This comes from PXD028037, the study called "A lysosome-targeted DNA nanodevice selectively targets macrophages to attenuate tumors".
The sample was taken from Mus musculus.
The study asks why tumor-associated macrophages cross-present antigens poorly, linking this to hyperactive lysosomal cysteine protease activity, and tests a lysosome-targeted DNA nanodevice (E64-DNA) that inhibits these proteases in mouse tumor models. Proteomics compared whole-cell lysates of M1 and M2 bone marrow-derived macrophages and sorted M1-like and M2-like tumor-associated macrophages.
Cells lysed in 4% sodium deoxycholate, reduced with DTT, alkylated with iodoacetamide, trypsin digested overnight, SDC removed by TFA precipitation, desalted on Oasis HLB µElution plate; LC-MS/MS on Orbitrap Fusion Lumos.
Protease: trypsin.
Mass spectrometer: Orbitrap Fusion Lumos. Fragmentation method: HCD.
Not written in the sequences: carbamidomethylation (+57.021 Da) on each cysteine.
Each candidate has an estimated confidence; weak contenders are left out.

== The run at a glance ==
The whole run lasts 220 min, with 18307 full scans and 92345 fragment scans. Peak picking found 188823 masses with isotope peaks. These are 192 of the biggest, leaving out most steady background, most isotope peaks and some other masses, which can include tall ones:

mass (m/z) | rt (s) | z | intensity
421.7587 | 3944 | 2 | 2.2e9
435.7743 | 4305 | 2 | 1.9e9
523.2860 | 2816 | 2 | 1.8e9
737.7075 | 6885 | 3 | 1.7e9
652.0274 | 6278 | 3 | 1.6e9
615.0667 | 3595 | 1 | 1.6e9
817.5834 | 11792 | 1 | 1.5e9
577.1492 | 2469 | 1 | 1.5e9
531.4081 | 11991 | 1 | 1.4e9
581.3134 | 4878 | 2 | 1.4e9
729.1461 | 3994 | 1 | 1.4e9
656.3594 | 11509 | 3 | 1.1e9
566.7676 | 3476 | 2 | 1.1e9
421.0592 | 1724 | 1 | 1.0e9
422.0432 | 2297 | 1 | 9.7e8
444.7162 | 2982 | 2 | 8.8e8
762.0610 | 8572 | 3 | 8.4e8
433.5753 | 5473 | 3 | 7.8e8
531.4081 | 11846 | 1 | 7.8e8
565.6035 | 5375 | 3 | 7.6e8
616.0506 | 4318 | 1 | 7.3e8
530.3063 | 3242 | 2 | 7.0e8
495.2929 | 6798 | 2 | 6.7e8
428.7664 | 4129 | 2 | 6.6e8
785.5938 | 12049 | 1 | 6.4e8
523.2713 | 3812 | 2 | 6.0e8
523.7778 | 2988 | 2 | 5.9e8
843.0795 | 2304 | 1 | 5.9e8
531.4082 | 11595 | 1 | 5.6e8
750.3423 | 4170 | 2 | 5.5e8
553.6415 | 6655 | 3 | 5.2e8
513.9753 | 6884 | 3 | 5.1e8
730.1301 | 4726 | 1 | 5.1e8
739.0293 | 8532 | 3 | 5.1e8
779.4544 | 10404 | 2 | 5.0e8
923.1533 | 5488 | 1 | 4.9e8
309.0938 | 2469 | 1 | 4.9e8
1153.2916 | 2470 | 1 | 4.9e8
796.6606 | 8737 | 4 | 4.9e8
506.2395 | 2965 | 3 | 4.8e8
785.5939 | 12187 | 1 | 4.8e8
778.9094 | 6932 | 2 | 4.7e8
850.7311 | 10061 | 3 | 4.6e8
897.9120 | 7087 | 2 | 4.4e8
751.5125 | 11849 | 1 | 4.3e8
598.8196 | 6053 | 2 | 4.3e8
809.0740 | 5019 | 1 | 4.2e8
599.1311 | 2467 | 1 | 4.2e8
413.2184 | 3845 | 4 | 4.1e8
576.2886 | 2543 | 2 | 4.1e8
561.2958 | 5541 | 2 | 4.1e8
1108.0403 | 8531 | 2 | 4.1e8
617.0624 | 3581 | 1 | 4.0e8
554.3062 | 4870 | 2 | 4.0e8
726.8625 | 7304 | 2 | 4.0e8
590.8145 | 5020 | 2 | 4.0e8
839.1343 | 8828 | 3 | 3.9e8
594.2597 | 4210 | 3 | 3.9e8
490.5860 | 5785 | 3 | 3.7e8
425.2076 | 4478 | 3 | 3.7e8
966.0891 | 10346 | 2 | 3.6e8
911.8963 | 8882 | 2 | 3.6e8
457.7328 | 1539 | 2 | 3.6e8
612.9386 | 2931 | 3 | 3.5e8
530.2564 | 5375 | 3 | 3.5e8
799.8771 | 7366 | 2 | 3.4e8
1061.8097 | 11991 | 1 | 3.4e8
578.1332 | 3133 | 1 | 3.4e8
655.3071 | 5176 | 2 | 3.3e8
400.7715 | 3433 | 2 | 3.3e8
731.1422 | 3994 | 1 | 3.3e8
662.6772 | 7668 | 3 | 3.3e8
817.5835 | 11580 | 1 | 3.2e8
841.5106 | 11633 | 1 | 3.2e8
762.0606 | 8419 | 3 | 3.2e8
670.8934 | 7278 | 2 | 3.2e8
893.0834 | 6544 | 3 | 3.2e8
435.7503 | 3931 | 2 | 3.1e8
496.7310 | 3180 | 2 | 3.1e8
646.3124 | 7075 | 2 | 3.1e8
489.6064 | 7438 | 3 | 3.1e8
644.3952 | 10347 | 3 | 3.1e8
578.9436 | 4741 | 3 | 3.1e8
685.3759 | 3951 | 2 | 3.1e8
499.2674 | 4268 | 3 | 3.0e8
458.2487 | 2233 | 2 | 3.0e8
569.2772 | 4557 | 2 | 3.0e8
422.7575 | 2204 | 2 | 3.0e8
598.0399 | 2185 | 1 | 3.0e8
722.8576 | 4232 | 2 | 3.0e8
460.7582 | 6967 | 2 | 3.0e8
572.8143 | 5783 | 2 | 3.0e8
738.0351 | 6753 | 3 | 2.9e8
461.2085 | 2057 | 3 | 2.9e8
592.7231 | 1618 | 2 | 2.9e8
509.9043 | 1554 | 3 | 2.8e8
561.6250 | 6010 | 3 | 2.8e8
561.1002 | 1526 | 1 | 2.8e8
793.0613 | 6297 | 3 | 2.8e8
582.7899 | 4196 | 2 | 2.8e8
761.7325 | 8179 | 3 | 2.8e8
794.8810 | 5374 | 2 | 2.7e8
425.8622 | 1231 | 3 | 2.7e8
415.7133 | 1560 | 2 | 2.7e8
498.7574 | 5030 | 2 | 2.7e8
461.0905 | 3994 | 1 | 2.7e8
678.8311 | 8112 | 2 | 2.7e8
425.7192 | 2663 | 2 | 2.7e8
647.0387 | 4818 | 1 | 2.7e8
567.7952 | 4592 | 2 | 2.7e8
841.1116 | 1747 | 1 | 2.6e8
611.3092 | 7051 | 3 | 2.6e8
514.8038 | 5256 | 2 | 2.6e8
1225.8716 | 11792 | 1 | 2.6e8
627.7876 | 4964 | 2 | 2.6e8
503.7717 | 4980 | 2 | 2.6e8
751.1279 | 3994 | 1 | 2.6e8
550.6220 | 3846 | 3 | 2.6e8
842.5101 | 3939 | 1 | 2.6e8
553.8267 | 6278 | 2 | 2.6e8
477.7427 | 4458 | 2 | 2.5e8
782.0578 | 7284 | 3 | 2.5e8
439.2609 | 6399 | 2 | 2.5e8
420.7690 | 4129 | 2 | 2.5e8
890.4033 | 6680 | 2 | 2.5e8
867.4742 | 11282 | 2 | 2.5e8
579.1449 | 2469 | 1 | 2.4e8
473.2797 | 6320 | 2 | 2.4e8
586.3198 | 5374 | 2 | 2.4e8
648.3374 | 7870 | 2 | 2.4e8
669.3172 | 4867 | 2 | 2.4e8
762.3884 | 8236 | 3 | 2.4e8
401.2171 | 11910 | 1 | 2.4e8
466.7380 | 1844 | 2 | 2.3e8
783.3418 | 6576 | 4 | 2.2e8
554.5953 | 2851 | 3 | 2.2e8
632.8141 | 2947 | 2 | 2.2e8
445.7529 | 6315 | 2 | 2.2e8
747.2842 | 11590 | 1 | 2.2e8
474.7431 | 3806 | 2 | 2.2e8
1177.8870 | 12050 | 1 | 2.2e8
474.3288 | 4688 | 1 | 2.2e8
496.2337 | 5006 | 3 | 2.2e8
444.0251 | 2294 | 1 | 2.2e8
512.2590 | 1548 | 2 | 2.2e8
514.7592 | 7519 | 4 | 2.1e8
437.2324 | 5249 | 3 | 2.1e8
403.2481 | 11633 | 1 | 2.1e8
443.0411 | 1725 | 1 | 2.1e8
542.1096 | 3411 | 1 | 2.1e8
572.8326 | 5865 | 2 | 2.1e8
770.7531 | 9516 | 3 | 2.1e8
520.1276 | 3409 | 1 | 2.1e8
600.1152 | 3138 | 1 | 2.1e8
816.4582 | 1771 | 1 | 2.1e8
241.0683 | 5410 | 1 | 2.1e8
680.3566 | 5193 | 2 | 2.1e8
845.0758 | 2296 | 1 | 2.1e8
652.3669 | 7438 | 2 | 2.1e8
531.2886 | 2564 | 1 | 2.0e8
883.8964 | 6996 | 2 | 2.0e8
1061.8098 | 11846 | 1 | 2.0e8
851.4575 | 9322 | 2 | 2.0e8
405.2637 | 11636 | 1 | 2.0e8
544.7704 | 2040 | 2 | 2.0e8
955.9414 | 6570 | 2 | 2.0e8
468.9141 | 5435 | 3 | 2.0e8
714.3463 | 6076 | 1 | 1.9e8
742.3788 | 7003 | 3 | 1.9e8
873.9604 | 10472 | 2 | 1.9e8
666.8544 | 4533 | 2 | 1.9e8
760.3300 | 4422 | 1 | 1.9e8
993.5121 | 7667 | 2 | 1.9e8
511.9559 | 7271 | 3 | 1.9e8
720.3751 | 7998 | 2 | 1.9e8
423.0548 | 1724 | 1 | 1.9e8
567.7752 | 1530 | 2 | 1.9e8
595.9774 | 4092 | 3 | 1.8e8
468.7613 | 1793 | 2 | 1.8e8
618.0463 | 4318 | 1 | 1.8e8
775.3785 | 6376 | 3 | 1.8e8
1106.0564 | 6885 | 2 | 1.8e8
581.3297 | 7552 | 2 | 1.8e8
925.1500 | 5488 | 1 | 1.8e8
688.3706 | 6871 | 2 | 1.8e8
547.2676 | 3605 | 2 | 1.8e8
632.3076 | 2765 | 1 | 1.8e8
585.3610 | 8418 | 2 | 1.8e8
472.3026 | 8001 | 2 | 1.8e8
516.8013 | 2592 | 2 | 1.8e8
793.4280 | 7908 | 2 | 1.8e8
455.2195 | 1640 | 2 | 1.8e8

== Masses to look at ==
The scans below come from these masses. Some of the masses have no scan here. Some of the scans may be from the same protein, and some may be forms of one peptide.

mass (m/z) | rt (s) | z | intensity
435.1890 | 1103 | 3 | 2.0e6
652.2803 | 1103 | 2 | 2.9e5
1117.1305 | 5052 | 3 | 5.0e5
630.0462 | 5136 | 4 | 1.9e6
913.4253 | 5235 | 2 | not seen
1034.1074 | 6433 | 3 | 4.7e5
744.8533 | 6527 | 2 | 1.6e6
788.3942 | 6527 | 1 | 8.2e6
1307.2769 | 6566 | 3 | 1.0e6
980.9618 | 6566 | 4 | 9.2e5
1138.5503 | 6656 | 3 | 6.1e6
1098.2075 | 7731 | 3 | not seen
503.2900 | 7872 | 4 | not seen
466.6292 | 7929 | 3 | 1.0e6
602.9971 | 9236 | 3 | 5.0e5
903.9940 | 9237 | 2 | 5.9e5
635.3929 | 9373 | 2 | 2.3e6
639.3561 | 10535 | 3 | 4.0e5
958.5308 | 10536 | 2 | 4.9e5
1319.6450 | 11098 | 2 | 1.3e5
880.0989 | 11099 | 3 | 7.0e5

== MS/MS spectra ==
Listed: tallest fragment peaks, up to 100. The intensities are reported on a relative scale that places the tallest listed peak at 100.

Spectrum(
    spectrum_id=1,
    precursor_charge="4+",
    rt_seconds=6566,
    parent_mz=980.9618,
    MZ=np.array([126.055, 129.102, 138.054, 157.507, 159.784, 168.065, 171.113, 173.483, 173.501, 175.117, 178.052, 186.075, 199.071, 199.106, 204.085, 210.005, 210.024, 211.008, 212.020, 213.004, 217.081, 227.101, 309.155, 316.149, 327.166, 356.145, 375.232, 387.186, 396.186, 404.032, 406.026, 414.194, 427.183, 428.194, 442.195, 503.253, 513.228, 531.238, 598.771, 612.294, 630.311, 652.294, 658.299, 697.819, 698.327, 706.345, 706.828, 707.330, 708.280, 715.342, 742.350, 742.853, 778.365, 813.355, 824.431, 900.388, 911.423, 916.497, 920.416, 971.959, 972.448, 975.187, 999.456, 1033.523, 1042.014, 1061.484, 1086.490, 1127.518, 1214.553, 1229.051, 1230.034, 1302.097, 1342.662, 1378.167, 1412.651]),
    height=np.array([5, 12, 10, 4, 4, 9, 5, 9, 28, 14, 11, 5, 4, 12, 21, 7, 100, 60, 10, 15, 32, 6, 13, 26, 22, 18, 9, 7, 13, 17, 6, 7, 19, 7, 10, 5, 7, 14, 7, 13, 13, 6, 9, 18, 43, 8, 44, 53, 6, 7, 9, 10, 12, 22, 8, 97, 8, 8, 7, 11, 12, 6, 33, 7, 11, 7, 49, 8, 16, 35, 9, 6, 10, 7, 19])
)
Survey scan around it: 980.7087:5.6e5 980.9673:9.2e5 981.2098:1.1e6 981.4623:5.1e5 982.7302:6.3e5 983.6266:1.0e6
Best candidate: SEVASGVSSSSSTPAITDHAPLPEEAPTQSVSDCYTVR isolated at M+1 (prob. 0.90)
From: Oxysterol-binding protein-related protein 11 (Osbpl11, Q8CI95)
Peak labels: 175.117 y1+ | 375.232 y3+ | 698.327 y5+ | 813.355 y6+ | 900.388 y7+ | 999.456 y8+ | 1086.490 y9+ | 1214.553 y10+ | 658.299 y11++ | 1412.651 y12+ | 706.828 y12++ | 742.350 y13++ | 217.081 b2+ | 316.149 b3+ | 387.186 b4+ | 531.238 b6+ | 630.311 b7+ | 598.771 y10-H2O++ | 697.819 y12-H2O++ | 199.071 b2-H2O+ | 513.228 b6-H2O+ | 612.294 b7-H2O+ | 171.113 int. VA | 199.106 int. TP | 227.101 int. PE | 309.155 int. PTQ-H2O | 327.166 int. PTQ | 356.145 int. PEE | 427.183 int. PEEA | 707.330 y12++ isotope | 742.853 y13++ isotope

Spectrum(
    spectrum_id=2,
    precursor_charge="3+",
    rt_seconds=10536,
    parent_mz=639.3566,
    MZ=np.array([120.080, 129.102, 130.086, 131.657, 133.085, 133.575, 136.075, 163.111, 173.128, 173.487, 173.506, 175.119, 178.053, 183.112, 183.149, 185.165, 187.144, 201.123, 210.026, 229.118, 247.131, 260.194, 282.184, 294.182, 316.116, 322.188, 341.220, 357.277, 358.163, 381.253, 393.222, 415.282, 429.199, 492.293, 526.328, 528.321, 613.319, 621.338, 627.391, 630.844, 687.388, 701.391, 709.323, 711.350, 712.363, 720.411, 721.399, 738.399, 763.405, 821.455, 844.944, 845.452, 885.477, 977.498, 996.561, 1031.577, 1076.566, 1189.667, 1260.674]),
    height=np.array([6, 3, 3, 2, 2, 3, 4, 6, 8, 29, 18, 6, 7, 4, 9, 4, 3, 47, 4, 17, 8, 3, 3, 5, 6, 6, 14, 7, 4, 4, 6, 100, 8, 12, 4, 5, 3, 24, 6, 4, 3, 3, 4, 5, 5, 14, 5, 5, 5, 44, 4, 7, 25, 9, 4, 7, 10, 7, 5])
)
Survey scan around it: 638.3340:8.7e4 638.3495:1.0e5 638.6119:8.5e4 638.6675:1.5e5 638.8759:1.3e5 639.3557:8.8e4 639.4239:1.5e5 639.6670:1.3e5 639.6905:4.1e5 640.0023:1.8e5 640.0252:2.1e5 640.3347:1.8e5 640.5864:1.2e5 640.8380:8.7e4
Best candidate: FPLAVVEEPITVEVAFR (prob. 0.99)
From: Trafficking protein particle complex 8 (Trappc8, A0A286YCX6)
Peak labels: 175.119 y1+ | 322.188 y2+ | 393.222 y3+ | 492.293 y4+ | 621.338 y5+ | 720.411 y6+ | 821.455 y7+ | 1031.577 y9+ | 528.321 b5+ | 627.391 b6+ | 885.477 b8+ | 282.184 int. PLA | 358.163 int. VEE | 381.253 int. PLAV | 120.080 F immonium

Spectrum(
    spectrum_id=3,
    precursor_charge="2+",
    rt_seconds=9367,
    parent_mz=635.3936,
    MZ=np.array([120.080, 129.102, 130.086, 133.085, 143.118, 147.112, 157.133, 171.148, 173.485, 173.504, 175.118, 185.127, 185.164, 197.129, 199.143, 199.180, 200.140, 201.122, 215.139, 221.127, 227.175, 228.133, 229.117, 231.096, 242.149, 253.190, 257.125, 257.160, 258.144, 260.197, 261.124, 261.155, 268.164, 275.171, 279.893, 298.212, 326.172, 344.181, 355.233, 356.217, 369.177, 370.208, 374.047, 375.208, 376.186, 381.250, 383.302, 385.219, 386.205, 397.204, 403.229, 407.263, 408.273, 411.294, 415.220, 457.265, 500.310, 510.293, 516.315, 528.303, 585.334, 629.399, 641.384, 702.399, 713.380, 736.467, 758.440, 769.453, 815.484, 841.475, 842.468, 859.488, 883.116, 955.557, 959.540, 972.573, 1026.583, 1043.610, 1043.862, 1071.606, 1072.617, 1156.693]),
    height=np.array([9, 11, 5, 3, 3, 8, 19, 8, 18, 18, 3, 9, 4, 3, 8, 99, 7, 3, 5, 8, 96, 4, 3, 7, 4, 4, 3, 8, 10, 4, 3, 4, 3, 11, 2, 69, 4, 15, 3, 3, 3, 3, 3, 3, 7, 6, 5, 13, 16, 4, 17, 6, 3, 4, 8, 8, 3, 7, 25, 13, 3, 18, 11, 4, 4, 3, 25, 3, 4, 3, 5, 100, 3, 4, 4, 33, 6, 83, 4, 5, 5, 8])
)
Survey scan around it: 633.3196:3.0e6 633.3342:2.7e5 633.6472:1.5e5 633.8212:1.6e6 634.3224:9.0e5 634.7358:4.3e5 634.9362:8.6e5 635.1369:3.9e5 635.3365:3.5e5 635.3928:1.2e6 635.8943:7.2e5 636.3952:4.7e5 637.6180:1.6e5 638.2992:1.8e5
Best candidate: LLAITELLQQK (prob. 0.99)
From: Ras GTPase-activating protein 1 (Rasa1, E9PYG6)
Peak labels: 147.112 y1+ | 275.171 y2+ | 403.229 y3+ | 516.315 y4+ | 629.399 y5+ | 758.440 y6+ | 859.488 y7+ | 972.573 y8+ | 1043.610 y9+ | 1156.693 y10+ | 227.175 b2+ | 298.212 b3+ | 411.294 b4+ | 641.384 b6+ | 129.102 y1-H2O+ | 130.086 y1-NH3+ | 257.160 y2-H2O+ | 258.144 y2-NH3+ | 385.219 y3-H2O+ | 386.205 y3-NH3+ | 841.475 y7-H2O+ | 842.468 y7-NH3+ | 1026.583 y9-NH3+ | 736.467 b7-H2O+ | 199.180 a2+ | 383.302 a4+ | 157.133 int. LA-CO | 185.127 int. LA | 197.129 int. IT-H2O | 215.139 int. IT | 231.096 int. TE | 242.149 int. LQ | 257.125 int. QQ | 326.172 int. ITE-H2O | 344.181 int. ITE | 355.233 int. LLQ | 356.217 int. ELL | 370.208 int. LQQ | 415.220 int. AITE | 457.265 int. ITEL

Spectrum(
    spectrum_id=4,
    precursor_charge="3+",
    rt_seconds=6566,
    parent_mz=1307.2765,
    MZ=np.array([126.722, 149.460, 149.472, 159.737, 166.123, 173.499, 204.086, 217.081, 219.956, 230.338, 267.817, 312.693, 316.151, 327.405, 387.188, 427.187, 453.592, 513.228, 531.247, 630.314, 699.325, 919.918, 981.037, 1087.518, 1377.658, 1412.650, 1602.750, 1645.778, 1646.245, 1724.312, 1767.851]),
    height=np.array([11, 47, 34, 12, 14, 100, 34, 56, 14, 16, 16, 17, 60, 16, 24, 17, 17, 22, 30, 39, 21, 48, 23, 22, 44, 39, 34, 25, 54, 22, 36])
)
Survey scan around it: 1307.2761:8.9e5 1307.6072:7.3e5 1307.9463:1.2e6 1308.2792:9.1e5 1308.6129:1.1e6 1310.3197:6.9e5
Best candidate: SEVASGVSSSSSTPAITDHAPLPEEAPTQSVSDCYTVR (prob. 0.60)
From: Oxysterol-binding protein-related protein 11 (Osbpl11, Q8CI95), if the peptide is right
Peak labels: 1412.650 y12+ | 919.918 y16++ | 1377.658 y25++ | 1645.778 y31++ | 217.081 b2+ | 316.151 b3+ | 387.188 b4+ | 531.247 b6+ | 630.314 b7+ | 513.228 b6-H2O+ | 1602.750 b33-H2O++

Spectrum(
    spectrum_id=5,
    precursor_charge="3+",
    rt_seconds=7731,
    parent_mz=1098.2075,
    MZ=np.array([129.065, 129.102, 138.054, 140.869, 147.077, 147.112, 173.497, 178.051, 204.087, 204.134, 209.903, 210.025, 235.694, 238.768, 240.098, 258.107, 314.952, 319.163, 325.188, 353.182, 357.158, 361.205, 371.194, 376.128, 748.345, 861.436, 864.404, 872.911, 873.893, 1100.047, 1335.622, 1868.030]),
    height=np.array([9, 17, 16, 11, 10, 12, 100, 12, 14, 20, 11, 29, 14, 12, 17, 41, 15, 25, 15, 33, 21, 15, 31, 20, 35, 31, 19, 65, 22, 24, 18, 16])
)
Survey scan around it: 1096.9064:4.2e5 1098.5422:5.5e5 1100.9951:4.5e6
Best candidate: EQIVEGYYLKEPVPMQDQGQVLNDTVDGK (prob. 0.90)
From: Ras GTPase-activating protein 1 (Rasa1, E9PYG6)
Peak labels: 147.112 y1+ | 204.134 y2+ | 319.163 y3+ | 748.345 y7+ | 861.436 y8+ | 872.911 y16++ | 258.107 b2+ | 371.194 b3+ | 129.102 y1-H2O+ | 864.404 y16-NH3++ | 240.098 b2-H2O+ | 353.182 b3-H2O+ | 1335.622 b11-NH3+ | 357.158 int. PMQ

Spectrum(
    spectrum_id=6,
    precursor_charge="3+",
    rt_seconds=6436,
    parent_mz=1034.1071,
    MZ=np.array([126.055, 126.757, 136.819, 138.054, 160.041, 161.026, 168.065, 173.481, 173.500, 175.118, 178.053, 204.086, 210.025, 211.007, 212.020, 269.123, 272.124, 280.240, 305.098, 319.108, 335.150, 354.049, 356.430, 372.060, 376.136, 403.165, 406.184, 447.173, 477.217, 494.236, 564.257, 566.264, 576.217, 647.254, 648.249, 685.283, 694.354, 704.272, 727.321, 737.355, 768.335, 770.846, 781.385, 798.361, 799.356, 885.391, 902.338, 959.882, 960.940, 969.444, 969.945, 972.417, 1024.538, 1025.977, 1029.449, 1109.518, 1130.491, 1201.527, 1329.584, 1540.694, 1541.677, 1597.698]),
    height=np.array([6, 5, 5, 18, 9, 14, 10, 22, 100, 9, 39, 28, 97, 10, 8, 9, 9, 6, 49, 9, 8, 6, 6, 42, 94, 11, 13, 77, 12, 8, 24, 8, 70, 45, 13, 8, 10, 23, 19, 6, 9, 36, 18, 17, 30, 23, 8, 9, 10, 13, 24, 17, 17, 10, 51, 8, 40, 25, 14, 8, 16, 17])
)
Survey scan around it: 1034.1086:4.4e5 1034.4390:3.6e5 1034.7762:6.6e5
Best candidate: [Acetyl]-MMAAEAGSEEGGPATAGPGGGAATGSSAYSAACR (prob. 0.99)
From: Ras GTPase-activating protein 1 (Rasa1, E9PYG6)
Peak labels: 175.118 y1+ | 335.150 y2+ | 406.184 y3+ | 477.217 y4+ | 564.257 y5+ | 727.321 y6+ | 798.361 y7+ | 885.391 y8+ | 972.417 y9+ | 1029.449 y10+ | 1130.491 y11+ | 1201.527 y12+ | 1329.584 y14+ | 1540.694 y17+ | 770.846 y17++ | 1597.698 y18+ | 799.356 y18++ | 969.444 y22++ | 305.098 b2+ | 376.136 b3+ | 447.173 b4+ | 576.217 b5+ | 647.254 b6+ | 704.272 b7+ | 960.940 y22-NH3++ | 902.338 b9-H2O+ | 269.123 int. GPGG | 272.124 int. AAE | 403.165 int. MAAE | 969.945 y22++ isotope

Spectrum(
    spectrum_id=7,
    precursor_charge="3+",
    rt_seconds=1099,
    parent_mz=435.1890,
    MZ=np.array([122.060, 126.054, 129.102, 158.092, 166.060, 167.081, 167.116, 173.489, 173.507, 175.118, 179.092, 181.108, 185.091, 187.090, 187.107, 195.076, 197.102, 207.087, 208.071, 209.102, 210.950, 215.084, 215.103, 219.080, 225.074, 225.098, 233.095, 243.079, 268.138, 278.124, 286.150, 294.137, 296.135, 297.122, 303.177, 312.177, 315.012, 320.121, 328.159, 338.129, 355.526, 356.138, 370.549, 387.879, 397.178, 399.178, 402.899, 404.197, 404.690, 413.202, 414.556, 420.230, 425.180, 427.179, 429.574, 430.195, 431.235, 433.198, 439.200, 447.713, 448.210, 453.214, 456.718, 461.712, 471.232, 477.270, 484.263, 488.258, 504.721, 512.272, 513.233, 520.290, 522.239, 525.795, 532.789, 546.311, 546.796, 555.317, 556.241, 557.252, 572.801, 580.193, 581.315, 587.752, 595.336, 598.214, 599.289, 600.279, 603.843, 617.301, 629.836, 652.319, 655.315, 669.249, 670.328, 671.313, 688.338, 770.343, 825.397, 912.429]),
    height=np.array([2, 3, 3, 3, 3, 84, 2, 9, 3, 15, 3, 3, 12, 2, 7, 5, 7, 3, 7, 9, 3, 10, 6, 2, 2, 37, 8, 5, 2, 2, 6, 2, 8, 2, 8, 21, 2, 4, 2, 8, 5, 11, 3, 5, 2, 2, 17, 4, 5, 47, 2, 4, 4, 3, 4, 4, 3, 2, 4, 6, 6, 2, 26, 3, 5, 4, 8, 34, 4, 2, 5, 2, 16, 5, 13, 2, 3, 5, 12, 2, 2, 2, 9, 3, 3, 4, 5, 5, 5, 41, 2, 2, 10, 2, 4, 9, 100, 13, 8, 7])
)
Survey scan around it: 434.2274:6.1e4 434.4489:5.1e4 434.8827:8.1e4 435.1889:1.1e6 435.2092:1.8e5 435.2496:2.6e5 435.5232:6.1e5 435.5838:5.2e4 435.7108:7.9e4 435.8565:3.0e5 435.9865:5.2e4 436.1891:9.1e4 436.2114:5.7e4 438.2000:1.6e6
Best candidate: EMMSHAEGQQR (prob. 0.99)
From: Oxysterol-binding protein-related protein 11 (Osbpl11, Q8CI95)
Peak labels: 175.118 y1+ | 303.177 y2+ | 431.235 y3+ | 488.258 y4+ | 617.301 y5+ | 688.338 y6+ | 825.397 y7+ | 413.202 y7++ | 912.429 y8+ | 456.718 y8++ | 522.239 y9++ | 587.752 y10++ | 158.092 y1-NH3+ | 286.150 y2-NH3+ | 471.232 y4-NH3+ | 599.289 y5-H2O+ | 600.279 y5-NH3+ | 670.328 y6-H2O+ | 671.313 y6-NH3+ | 404.197 y7-H2O++ | 404.690 y7-NH3++ | 447.713 y8-H2O++ | 448.210 y8-NH3++ | 513.233 y9-H2O++ | 243.079 b2-H2O+ | 598.214 b5-H2O+ | 669.249 b6-H2O+ | 233.095 a2+ | 181.108 int. HA-CO | 197.102 int. SH-CO | 207.087 int. SH-H2O | 209.102 int. HA | 219.080 int. MS | 225.098 int. SH | 278.124 int. SHA-H2O | 296.135 int. SHA | 338.129 int. MSH-H2O | 356.138 int. MSH | 425.180 int. SHAE

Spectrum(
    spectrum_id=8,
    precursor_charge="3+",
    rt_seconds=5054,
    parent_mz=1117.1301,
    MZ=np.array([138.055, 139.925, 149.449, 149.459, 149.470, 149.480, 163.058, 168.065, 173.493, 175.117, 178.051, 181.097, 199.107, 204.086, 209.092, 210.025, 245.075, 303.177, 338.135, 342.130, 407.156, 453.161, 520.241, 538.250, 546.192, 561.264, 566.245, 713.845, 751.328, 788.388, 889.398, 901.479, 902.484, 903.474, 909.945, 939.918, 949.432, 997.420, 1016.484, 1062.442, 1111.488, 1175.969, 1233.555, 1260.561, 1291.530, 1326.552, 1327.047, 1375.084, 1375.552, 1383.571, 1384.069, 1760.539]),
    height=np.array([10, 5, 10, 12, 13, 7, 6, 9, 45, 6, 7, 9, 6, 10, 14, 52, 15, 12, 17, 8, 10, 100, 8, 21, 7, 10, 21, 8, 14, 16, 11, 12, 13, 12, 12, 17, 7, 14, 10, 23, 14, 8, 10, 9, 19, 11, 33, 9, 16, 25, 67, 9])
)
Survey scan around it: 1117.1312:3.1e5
Best candidate: EPEDINADDEVEDTCDNKEDDLGAVEEQR (prob. 0.90)
From: a variant or close relative of Oxysterol-binding protein-related protein 11 (Osbpl11, Q8CI95)
Peak labels: 175.117 y1+ | 303.177 y2+ | 561.264 y4+ | 788.388 y7+ | 901.479 y8+ | 1016.484 y9+ | 1260.561 y11+ | 889.398 y15++ | 939.918 y16++ | 997.420 y17++ | 1111.488 y19++ | 1326.552 y23++ | 1383.571 y24++ | 209.092 b2-H2O+ | 338.135 b3-H2O+ | 453.161 b4-H2O+ | 566.245 b5-H2O+ | 751.328 b7-H2O+ | 199.107 a2+ | 245.075 int. ED | 342.130 int. PED | 902.484 y8+ isotope | 1327.047 y23++ isotope | 1384.069 y24++ isotope

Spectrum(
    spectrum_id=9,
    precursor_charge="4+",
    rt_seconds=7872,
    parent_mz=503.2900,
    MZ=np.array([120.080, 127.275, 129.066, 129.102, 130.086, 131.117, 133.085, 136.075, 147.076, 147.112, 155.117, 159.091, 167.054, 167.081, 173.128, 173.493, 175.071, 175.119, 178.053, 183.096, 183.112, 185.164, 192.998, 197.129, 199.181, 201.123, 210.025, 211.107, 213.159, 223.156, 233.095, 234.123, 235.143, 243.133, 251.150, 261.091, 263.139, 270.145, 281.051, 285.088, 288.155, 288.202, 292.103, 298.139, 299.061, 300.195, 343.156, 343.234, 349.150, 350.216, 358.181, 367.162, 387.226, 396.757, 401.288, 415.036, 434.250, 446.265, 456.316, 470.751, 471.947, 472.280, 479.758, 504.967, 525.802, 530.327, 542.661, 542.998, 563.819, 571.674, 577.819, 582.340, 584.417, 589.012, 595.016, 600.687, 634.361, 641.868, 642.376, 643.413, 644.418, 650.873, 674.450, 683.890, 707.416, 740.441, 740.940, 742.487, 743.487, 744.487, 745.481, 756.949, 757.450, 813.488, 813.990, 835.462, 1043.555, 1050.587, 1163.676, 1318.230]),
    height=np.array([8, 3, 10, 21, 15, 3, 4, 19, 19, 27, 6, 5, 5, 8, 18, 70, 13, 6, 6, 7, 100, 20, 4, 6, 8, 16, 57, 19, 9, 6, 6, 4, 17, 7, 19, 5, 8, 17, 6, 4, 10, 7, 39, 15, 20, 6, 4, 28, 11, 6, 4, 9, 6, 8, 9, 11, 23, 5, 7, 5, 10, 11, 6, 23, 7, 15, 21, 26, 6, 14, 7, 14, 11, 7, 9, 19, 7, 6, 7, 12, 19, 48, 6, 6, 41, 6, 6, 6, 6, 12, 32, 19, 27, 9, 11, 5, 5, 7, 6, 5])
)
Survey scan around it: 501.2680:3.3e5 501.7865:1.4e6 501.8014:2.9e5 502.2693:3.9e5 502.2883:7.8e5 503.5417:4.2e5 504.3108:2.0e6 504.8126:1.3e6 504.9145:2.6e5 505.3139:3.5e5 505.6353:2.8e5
Best candidate: [Gln->pyro-Glu]-QVSSLVLHIEEAHKLPVK (prob. 0.99)
From: Ras GTPase-activating protein 1 (Rasa1, E9PYG6)
Peak labels: 147.112 y1+ | 343.234 y3+ | 456.316 y4+ | 584.417 y5+ | 396.757 y7++ | 1050.587 y9+ | 525.802 y9++ | 1163.676 y10+ | 582.340 y10++ | 650.873 y11++ | 434.250 y11+++ | 707.416 y12++ | 471.947 y12+++ | 756.949 y13++ | 504.967 y13+++ | 813.488 y14++ | 542.661 y14+++ | 571.674 y15+++ | 600.687 y16+++ | 211.107 b2+ | 298.139 b3+ | 129.102 y1-H2O+ | 130.086 y1-NH3+ | 641.868 y11-H2O++ | 367.162 b4-H2O+ | 183.112 a2+ | 270.145 a3+ | 288.155 int. SSL | 350.216 int. VLH | 387.226 int. VSSL | 472.280 y12+++ isotope | 542.998 y14+++ isotope | 757.450 y13++ isotope | 813.990 y14++ isotope

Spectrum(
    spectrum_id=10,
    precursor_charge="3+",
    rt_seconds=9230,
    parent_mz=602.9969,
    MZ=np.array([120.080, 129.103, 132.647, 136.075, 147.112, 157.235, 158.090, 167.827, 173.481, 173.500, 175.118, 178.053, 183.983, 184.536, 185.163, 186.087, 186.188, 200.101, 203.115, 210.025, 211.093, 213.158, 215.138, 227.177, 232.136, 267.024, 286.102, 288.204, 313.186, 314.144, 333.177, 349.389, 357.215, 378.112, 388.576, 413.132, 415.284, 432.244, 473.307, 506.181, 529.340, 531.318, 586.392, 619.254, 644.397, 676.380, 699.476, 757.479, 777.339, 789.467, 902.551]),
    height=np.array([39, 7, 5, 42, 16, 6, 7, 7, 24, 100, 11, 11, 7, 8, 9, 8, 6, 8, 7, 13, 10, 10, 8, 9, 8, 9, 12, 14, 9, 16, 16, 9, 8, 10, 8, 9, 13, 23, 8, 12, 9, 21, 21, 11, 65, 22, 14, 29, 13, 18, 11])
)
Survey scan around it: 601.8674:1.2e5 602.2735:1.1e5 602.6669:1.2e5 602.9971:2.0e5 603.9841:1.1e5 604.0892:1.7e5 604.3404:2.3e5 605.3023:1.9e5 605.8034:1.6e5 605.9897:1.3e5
Best candidate: NAQLAQYNFILVVGEK (prob. 0.99)
From: Threonine--tRNA ligase 1, cytoplasmic (Tars1, Q9D0R2) (or a close relative)
Peak labels: 147.112 y1+ | 333.177 y3+ | 432.244 y4+ | 531.318 y5+ | 644.397 y6+ | 757.479 y7+ | 186.087 b2+ | 314.144 b3+ | 129.103 y1-H2O+ | 158.090 a2+ | 313.186 int. AQL | 473.307 int. FILV | 120.080 F immonium | 136.075 Y immonium

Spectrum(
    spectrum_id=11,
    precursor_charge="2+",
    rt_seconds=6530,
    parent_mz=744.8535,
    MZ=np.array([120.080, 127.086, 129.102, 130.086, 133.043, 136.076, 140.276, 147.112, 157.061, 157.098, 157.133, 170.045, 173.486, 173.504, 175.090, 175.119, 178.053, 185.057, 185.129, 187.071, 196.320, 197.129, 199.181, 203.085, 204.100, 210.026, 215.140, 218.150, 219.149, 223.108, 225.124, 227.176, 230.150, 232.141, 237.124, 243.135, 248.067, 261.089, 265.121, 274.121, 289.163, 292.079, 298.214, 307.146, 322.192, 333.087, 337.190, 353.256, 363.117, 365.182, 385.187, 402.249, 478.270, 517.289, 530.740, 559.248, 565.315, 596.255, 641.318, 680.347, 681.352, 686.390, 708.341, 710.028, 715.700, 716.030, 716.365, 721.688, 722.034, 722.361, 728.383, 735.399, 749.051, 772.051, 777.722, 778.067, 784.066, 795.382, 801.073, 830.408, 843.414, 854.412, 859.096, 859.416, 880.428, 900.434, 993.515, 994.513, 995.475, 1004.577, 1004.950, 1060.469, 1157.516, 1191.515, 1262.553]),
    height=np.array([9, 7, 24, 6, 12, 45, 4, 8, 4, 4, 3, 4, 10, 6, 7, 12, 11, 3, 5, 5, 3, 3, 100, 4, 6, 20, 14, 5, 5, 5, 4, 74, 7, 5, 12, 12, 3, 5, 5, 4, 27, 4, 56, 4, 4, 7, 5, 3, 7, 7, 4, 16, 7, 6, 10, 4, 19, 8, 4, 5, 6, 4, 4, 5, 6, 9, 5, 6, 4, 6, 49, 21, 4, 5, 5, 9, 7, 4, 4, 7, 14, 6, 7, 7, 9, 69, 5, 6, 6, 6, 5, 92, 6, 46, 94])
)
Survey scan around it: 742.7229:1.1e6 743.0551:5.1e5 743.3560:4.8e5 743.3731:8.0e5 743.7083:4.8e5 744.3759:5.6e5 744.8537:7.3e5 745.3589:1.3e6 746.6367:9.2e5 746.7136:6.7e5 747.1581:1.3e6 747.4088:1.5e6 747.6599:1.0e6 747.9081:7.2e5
Best candidate: IIAMCGDYYIGGR (prob. 0.99)
From: Ras GTPase-activating protein 1 (Rasa1, E9PYG6)
Peak labels: 175.119 y1+ | 232.141 y2+ | 289.163 y3+ | 402.249 y4+ | 565.315 y5+ | 728.383 y6+ | 843.414 y7+ | 900.434 y8+ | 1060.469 y9+ | 530.740 y9++ | 1191.515 y10+ | 596.255 y10++ | 1262.553 y11+ | 227.176 b2+ | 298.214 b3+ | 199.181 a2+ | 175.090 int. AM-CO | 185.129 int. IA | 203.085 int. AM | 292.079 int. MC | 333.087 int. CGD | 363.117 int. AMC | 133.043 C(cam) immonium | 136.076 Y immonium

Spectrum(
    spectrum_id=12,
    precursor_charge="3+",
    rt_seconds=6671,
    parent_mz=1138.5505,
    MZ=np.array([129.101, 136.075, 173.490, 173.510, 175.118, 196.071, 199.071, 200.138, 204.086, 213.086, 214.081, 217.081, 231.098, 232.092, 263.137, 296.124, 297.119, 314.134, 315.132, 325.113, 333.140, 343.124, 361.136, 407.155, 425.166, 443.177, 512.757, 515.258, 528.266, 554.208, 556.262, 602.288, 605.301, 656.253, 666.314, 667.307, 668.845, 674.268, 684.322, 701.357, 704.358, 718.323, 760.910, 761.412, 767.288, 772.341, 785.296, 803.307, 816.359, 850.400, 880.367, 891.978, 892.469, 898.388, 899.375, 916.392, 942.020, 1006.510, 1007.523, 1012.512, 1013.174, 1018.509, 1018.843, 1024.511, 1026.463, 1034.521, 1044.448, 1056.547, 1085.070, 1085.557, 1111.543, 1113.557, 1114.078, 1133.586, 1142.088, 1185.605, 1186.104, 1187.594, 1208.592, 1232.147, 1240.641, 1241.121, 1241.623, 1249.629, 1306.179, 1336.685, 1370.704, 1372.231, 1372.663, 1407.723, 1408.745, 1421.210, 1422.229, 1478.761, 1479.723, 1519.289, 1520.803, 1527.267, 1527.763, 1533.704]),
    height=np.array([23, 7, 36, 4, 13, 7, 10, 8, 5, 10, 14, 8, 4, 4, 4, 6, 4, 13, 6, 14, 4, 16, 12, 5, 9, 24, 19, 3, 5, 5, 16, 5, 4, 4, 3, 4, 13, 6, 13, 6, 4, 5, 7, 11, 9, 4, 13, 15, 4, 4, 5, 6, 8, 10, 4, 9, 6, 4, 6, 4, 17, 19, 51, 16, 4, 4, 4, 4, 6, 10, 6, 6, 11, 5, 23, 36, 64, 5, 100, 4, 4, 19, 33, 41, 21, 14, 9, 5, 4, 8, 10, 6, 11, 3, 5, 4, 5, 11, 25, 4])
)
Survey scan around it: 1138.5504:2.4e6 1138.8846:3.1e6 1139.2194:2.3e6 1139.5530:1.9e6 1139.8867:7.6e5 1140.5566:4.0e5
Best candidate: GSSEPDTEIQSGGGTEVYVLAKPSPPEVSGPADR (prob. 0.99)
From: Tyrosine-protein phosphatase non-receptor type substrate 1 (Sirpa, P97797)
Peak labels: 175.118 y1+ | 515.258 y5+ | 602.288 y6+ | 701.357 y7+ | 1024.511 y10+ | 512.757 y10++ | 1111.543 y11+ | 556.262 y11++ | 1208.592 y12+ | 1336.685 y13+ | 668.845 y13++ | 1407.723 y14+ | 704.358 y14++ | 1520.803 y15+ | 760.910 y15++ | 891.978 y17++ | 1056.547 y20++ | 1085.070 y21++ | 1113.557 y22++ | 1142.088 y23++ | 1185.605 y24++ | 1249.629 y25++ | 1306.179 y26++ | 1370.704 y27++ | 1421.210 y28++ | 1527.267 y30++ | 232.092 b3+ | 361.136 b4+ | 674.268 b7+ | 803.307 b8+ | 916.392 b9+ | 1044.448 b10+ | 684.322 y7-NH3+ | 1006.510 y10-H2O+ | 1133.586 y23-NH3++ | 1240.641 y25-H2O++ | 1241.121 y25-NH3++ | 214.081 b3-H2O+ | 343.124 b4-H2O+ | 656.253 b7-H2O+ | 785.296 b8-H2O+ | 898.388 b9-H2O+ | 333.140 a4+ | 199.071 int. SE-H2O | 200.138 int. AK | 213.086 int. PD | 217.081 int. SE | 231.098 int. TE | 263.137 int. VY | 296.124 int. SEP-H2O | 314.134 int. SEP | 443.177 int. EPDT | 136.075 Y immonium | 761.412 y15++ isotope | 1186.104 y24++ isotope | 1241.623 y25-NH3++ isotope | 1527.763 y30++ isotope

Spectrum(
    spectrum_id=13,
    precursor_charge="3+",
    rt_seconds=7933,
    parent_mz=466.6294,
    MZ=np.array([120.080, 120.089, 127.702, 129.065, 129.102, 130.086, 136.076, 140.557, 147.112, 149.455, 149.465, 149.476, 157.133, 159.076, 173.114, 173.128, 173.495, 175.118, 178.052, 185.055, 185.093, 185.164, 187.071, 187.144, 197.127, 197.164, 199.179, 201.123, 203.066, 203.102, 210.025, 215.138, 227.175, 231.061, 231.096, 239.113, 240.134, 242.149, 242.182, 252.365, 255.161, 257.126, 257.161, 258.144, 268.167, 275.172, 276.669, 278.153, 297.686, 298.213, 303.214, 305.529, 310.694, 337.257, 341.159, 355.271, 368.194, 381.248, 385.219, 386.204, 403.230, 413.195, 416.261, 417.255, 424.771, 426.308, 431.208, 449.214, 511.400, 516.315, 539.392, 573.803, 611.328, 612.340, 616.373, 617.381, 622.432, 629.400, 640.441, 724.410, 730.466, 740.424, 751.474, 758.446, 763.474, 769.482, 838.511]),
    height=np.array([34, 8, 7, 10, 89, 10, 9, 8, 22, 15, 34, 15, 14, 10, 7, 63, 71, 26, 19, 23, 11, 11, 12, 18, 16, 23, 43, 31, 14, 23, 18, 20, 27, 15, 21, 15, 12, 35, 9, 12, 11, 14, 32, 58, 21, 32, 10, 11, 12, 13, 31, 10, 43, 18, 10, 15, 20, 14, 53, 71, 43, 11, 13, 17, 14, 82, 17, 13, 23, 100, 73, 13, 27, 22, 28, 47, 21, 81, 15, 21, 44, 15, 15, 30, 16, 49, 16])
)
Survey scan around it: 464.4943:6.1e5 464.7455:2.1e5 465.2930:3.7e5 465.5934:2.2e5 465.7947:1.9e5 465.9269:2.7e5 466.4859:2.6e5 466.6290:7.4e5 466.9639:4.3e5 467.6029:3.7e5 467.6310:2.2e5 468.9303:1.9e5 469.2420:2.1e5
Compared with scan 3, the neutral mass is about 128.09 Da heavier. Shared peaks include scan 3's y1+, y2+, y3+, y4+, y5+ and y6+. Shifted by that mass: scan 3's b2+ to 355.271 (b3+ here), b3+ to 426.308 (b4+ here), b4+ to 539.392 (b5+ here), b6+ to 769.482 (b7+ here).
Best candidate: KLLAITELLQQK (prob. 0.99)
From: Ras GTPase-activating protein 1 (Rasa1, E9PYG6)
Peak labels: 147.112 y1+ | 275.172 y2+ | 403.230 y3+ | 516.315 y4+ | 629.400 y5+ | 758.446 y6+ | 355.271 b3+ | 426.308 b4+ | 539.392 b5+ | 640.441 b6+ | 769.482 b7+ | 129.102 y1-H2O+ | 130.086 y1-NH3+ | 257.161 y2-H2O+ | 258.144 y2-NH3+ | 385.219 y3-H2O+ | 386.204 y3-NH3+ | 740.424 y6-H2O+ | 337.257 b3-H2O+ | 622.432 b6-H2O+ | 751.474 b7-H2O+ | 617.381 b11-H2O++ | 511.400 a5+ | 298.213 int. LLA

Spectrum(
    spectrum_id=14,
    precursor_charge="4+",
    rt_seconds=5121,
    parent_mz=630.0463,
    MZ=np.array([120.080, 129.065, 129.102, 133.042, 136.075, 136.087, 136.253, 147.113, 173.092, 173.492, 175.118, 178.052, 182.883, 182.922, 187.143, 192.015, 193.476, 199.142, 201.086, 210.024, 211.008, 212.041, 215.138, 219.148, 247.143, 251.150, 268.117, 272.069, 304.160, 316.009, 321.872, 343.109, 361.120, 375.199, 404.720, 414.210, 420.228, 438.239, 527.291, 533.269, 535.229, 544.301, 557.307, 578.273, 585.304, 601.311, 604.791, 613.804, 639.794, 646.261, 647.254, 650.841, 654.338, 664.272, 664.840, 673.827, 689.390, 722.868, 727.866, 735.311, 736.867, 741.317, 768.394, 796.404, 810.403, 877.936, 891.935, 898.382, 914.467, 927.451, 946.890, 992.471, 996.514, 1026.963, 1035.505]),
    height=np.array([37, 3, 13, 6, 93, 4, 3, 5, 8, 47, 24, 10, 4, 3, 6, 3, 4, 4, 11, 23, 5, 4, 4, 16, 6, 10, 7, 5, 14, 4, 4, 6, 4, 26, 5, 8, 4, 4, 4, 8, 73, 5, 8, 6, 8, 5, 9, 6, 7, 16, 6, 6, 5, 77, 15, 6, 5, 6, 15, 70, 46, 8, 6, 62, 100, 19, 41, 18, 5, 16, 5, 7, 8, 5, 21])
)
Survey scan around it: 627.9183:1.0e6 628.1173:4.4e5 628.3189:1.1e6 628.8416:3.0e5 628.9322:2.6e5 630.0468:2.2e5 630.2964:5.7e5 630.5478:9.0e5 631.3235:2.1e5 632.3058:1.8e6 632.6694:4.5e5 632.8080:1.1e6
Best candidate: FVAEQVSHHPPVSGFYAECAER (prob. 0.99)
From: Oxysterol-binding protein-related protein 11 (Osbpl11, Q8CI95)
Peak labels: 175.118 y1+ | 304.160 y2+ | 375.199 y3+ | 535.229 y4+ | 268.117 y4++ | 664.272 y5+ | 735.311 y6+ | 898.382 y7+ | 247.143 b2+ | 1035.505 b9+ | 664.840 b12++ | 736.867 b14++ | 810.403 b15++ | 891.935 b16++ | 927.451 b17++ | 646.261 y5-H2O+ | 647.254 y5-NH3+ | 1026.963 y18-H2O++ | 727.866 b14-H2O++ | 219.148 a2+ | 173.092 int. AE-CO | 201.086 int. AE | 343.109 int. AEC-H2O | 361.120 int. AEC | 585.304 int. PPVSGF | 120.080 F immonium | 133.042 C(cam) immonium | 136.075 Y immonium

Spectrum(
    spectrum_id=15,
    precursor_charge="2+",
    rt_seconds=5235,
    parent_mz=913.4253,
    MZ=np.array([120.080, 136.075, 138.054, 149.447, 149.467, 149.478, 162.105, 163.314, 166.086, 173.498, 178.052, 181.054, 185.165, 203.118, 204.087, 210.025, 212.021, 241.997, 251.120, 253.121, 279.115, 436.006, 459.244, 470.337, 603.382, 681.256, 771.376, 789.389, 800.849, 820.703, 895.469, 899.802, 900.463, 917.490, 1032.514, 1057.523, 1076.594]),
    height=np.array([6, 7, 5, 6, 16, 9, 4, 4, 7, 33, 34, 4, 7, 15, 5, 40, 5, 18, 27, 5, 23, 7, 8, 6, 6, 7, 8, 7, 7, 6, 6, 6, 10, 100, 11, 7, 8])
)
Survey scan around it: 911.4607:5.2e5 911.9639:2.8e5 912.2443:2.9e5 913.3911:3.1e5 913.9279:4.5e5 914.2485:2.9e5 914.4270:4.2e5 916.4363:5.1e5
Best candidate: FMADTDLDPGCTLNKK (prob. 0.90)
From: Threonine--tRNA ligase 1, cytoplasmic (Tars1, Q9D0R2)
Peak labels: 603.382 y5+ | 917.490 y8+ | 459.244 y8++ | 1032.514 y9+ | 279.115 b2+ | 681.256 b6+ | 900.463 y8-NH3+ | 251.120 a2+ | 120.080 F immonium

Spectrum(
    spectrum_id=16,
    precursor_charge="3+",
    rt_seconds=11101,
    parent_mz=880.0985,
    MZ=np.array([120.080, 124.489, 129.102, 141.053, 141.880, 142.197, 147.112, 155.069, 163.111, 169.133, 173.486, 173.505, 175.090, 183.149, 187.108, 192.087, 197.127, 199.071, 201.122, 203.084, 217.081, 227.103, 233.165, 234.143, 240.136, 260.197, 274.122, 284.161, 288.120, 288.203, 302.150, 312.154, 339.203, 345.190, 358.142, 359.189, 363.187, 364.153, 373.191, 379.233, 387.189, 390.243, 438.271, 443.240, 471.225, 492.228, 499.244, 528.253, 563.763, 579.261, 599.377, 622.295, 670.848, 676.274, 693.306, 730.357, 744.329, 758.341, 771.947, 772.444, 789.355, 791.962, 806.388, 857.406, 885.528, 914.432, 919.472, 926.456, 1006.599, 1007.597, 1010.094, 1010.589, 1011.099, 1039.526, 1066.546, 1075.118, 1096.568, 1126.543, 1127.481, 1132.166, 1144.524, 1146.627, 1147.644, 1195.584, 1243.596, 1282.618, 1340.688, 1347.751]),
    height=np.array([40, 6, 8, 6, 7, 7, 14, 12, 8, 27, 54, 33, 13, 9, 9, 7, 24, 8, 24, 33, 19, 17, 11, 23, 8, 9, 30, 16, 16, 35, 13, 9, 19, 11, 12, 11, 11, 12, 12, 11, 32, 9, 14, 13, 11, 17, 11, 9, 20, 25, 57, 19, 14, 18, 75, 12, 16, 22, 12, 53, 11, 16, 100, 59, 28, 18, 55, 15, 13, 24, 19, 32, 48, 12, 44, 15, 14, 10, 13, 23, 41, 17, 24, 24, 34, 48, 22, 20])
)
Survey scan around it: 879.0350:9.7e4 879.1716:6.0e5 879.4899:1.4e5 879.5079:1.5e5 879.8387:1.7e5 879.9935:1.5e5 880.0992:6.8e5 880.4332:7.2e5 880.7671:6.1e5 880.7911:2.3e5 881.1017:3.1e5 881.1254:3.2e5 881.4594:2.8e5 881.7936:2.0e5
Best candidate: VTGEPEMIGTEVISEFLINSEESK (prob. 0.99)
From: Trafficking protein particle complex 8 (Trappc8, A0A286YCX6)
Peak labels: 147.112 y1+ | 234.143 y2+ | 363.187 y3+ | 492.228 y4+ | 579.261 y5+ | 693.306 y6+ | 806.388 y7+ | 919.472 y8+ | 1066.546 y9+ | 1195.584 y10+ | 1282.618 y11+ | 1126.543 y20++ | 201.122 b2+ | 387.189 b4+ | 744.329 b7+ | 857.406 b8+ | 914.432 b9+ | 1144.524 b11+ | 1243.596 b12+ | 129.102 y1-H2O+ | 676.274 y6-NH3+ | 789.355 y7-NH3+ | 240.136 b3-H2O+ | 359.189 a4+ | 288.120 int. TGE | 358.142 int. PEM | 364.153 int. SEF | 471.225 int. PEMI | 120.080 F immonium

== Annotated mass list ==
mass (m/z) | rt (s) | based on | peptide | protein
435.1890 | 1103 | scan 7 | EMMSHAEGQQR | Osbpl11
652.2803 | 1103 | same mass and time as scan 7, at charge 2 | EMMSHAEGQQR | Osbpl11
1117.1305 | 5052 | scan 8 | EPEDINADDEVEDTCDNKEDDLGAVEEQR | a variant or close relative of Osbpl11
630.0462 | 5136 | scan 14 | FVAEQVSHHPPVSGFYAECAER | Osbpl11
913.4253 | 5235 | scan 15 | FMADTDLDPGCTLNKK | Tars1
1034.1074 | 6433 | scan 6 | [Acetyl]-MMAAEAGSEEGGPATAGPGGGAATGSSAYSAACR | Rasa1
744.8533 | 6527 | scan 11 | IIAMCGDYYIGGR | Rasa1
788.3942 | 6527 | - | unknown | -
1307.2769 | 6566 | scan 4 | SEVASGVSSSSSTPAITDHAPLPEEAPTQSVSDCYTVR (uncertain) | Osbpl11, if the peptide is right
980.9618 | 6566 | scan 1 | SEVASGVSSSSSTPAITDHAPLPEEAPTQSVSDCYTVR isolated at M+1 | Osbpl11
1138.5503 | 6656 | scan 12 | GSSEPDTEIQSGGGTEVYVLAKPSPPEVSGPADR | Sirpa
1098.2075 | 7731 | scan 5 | EQIVEGYYLKEPVPMQDQGQVLNDTVDGK | Rasa1
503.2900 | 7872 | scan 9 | [Gln->pyro-Glu]-QVSSLVLHIEEAHKLPVK | Rasa1
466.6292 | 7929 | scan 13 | KLLAITELLQQK | Rasa1
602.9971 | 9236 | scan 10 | NAQLAQYNFILVVGEK | Tars1 (or a close relative)
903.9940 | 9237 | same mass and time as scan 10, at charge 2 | NAQLAQYNFILVVGEK | Tars1 (or a close relative)
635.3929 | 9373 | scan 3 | LLAITELLQQK | Rasa1
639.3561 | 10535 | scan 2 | FPLAVVEEPITVEVAFR | Trappc8
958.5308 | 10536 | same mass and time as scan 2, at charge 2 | FPLAVVEEPITVEVAFR | Trappc8
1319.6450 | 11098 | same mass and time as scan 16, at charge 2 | VTGEPEMIGTEVISEFLINSEESK | Trappc8
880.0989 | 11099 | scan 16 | VTGEPEMIGTEVISEFLINSEESK | Trappc8

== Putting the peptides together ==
- Scans 1, 7, 8 and 14: 4 peptides of Oxysterol-binding protein-related protein 11 (Osbpl11, Q8CI95) or of its close relatives. Scan 4 may belong here too.
- Scans 2 and 16: 2 peptides of Trafficking protein particle complex 8 (Trappc8, A0A286YCX6). These scans cover residues 746-762 and 797-820 of its 1437 residues.
- Scans 3, 5, 6, 9, 11 and 13: 6 peptides of Ras GTPase-activating protein 1 (Rasa1, E9PYG6). These scans cover residues 1-34, 223-235, 420-448, 583-600 and 1016-1027 of its 1038 residues.
- Scans 10 and 15: 2 peptides of Threonine--tRNA ligase 1, cytoplasmic (Tars1, Q9D0R2). These scans cover residues 645-660 and 663-678 of its 722 residues. 1 of the peptides could also come from a close relative.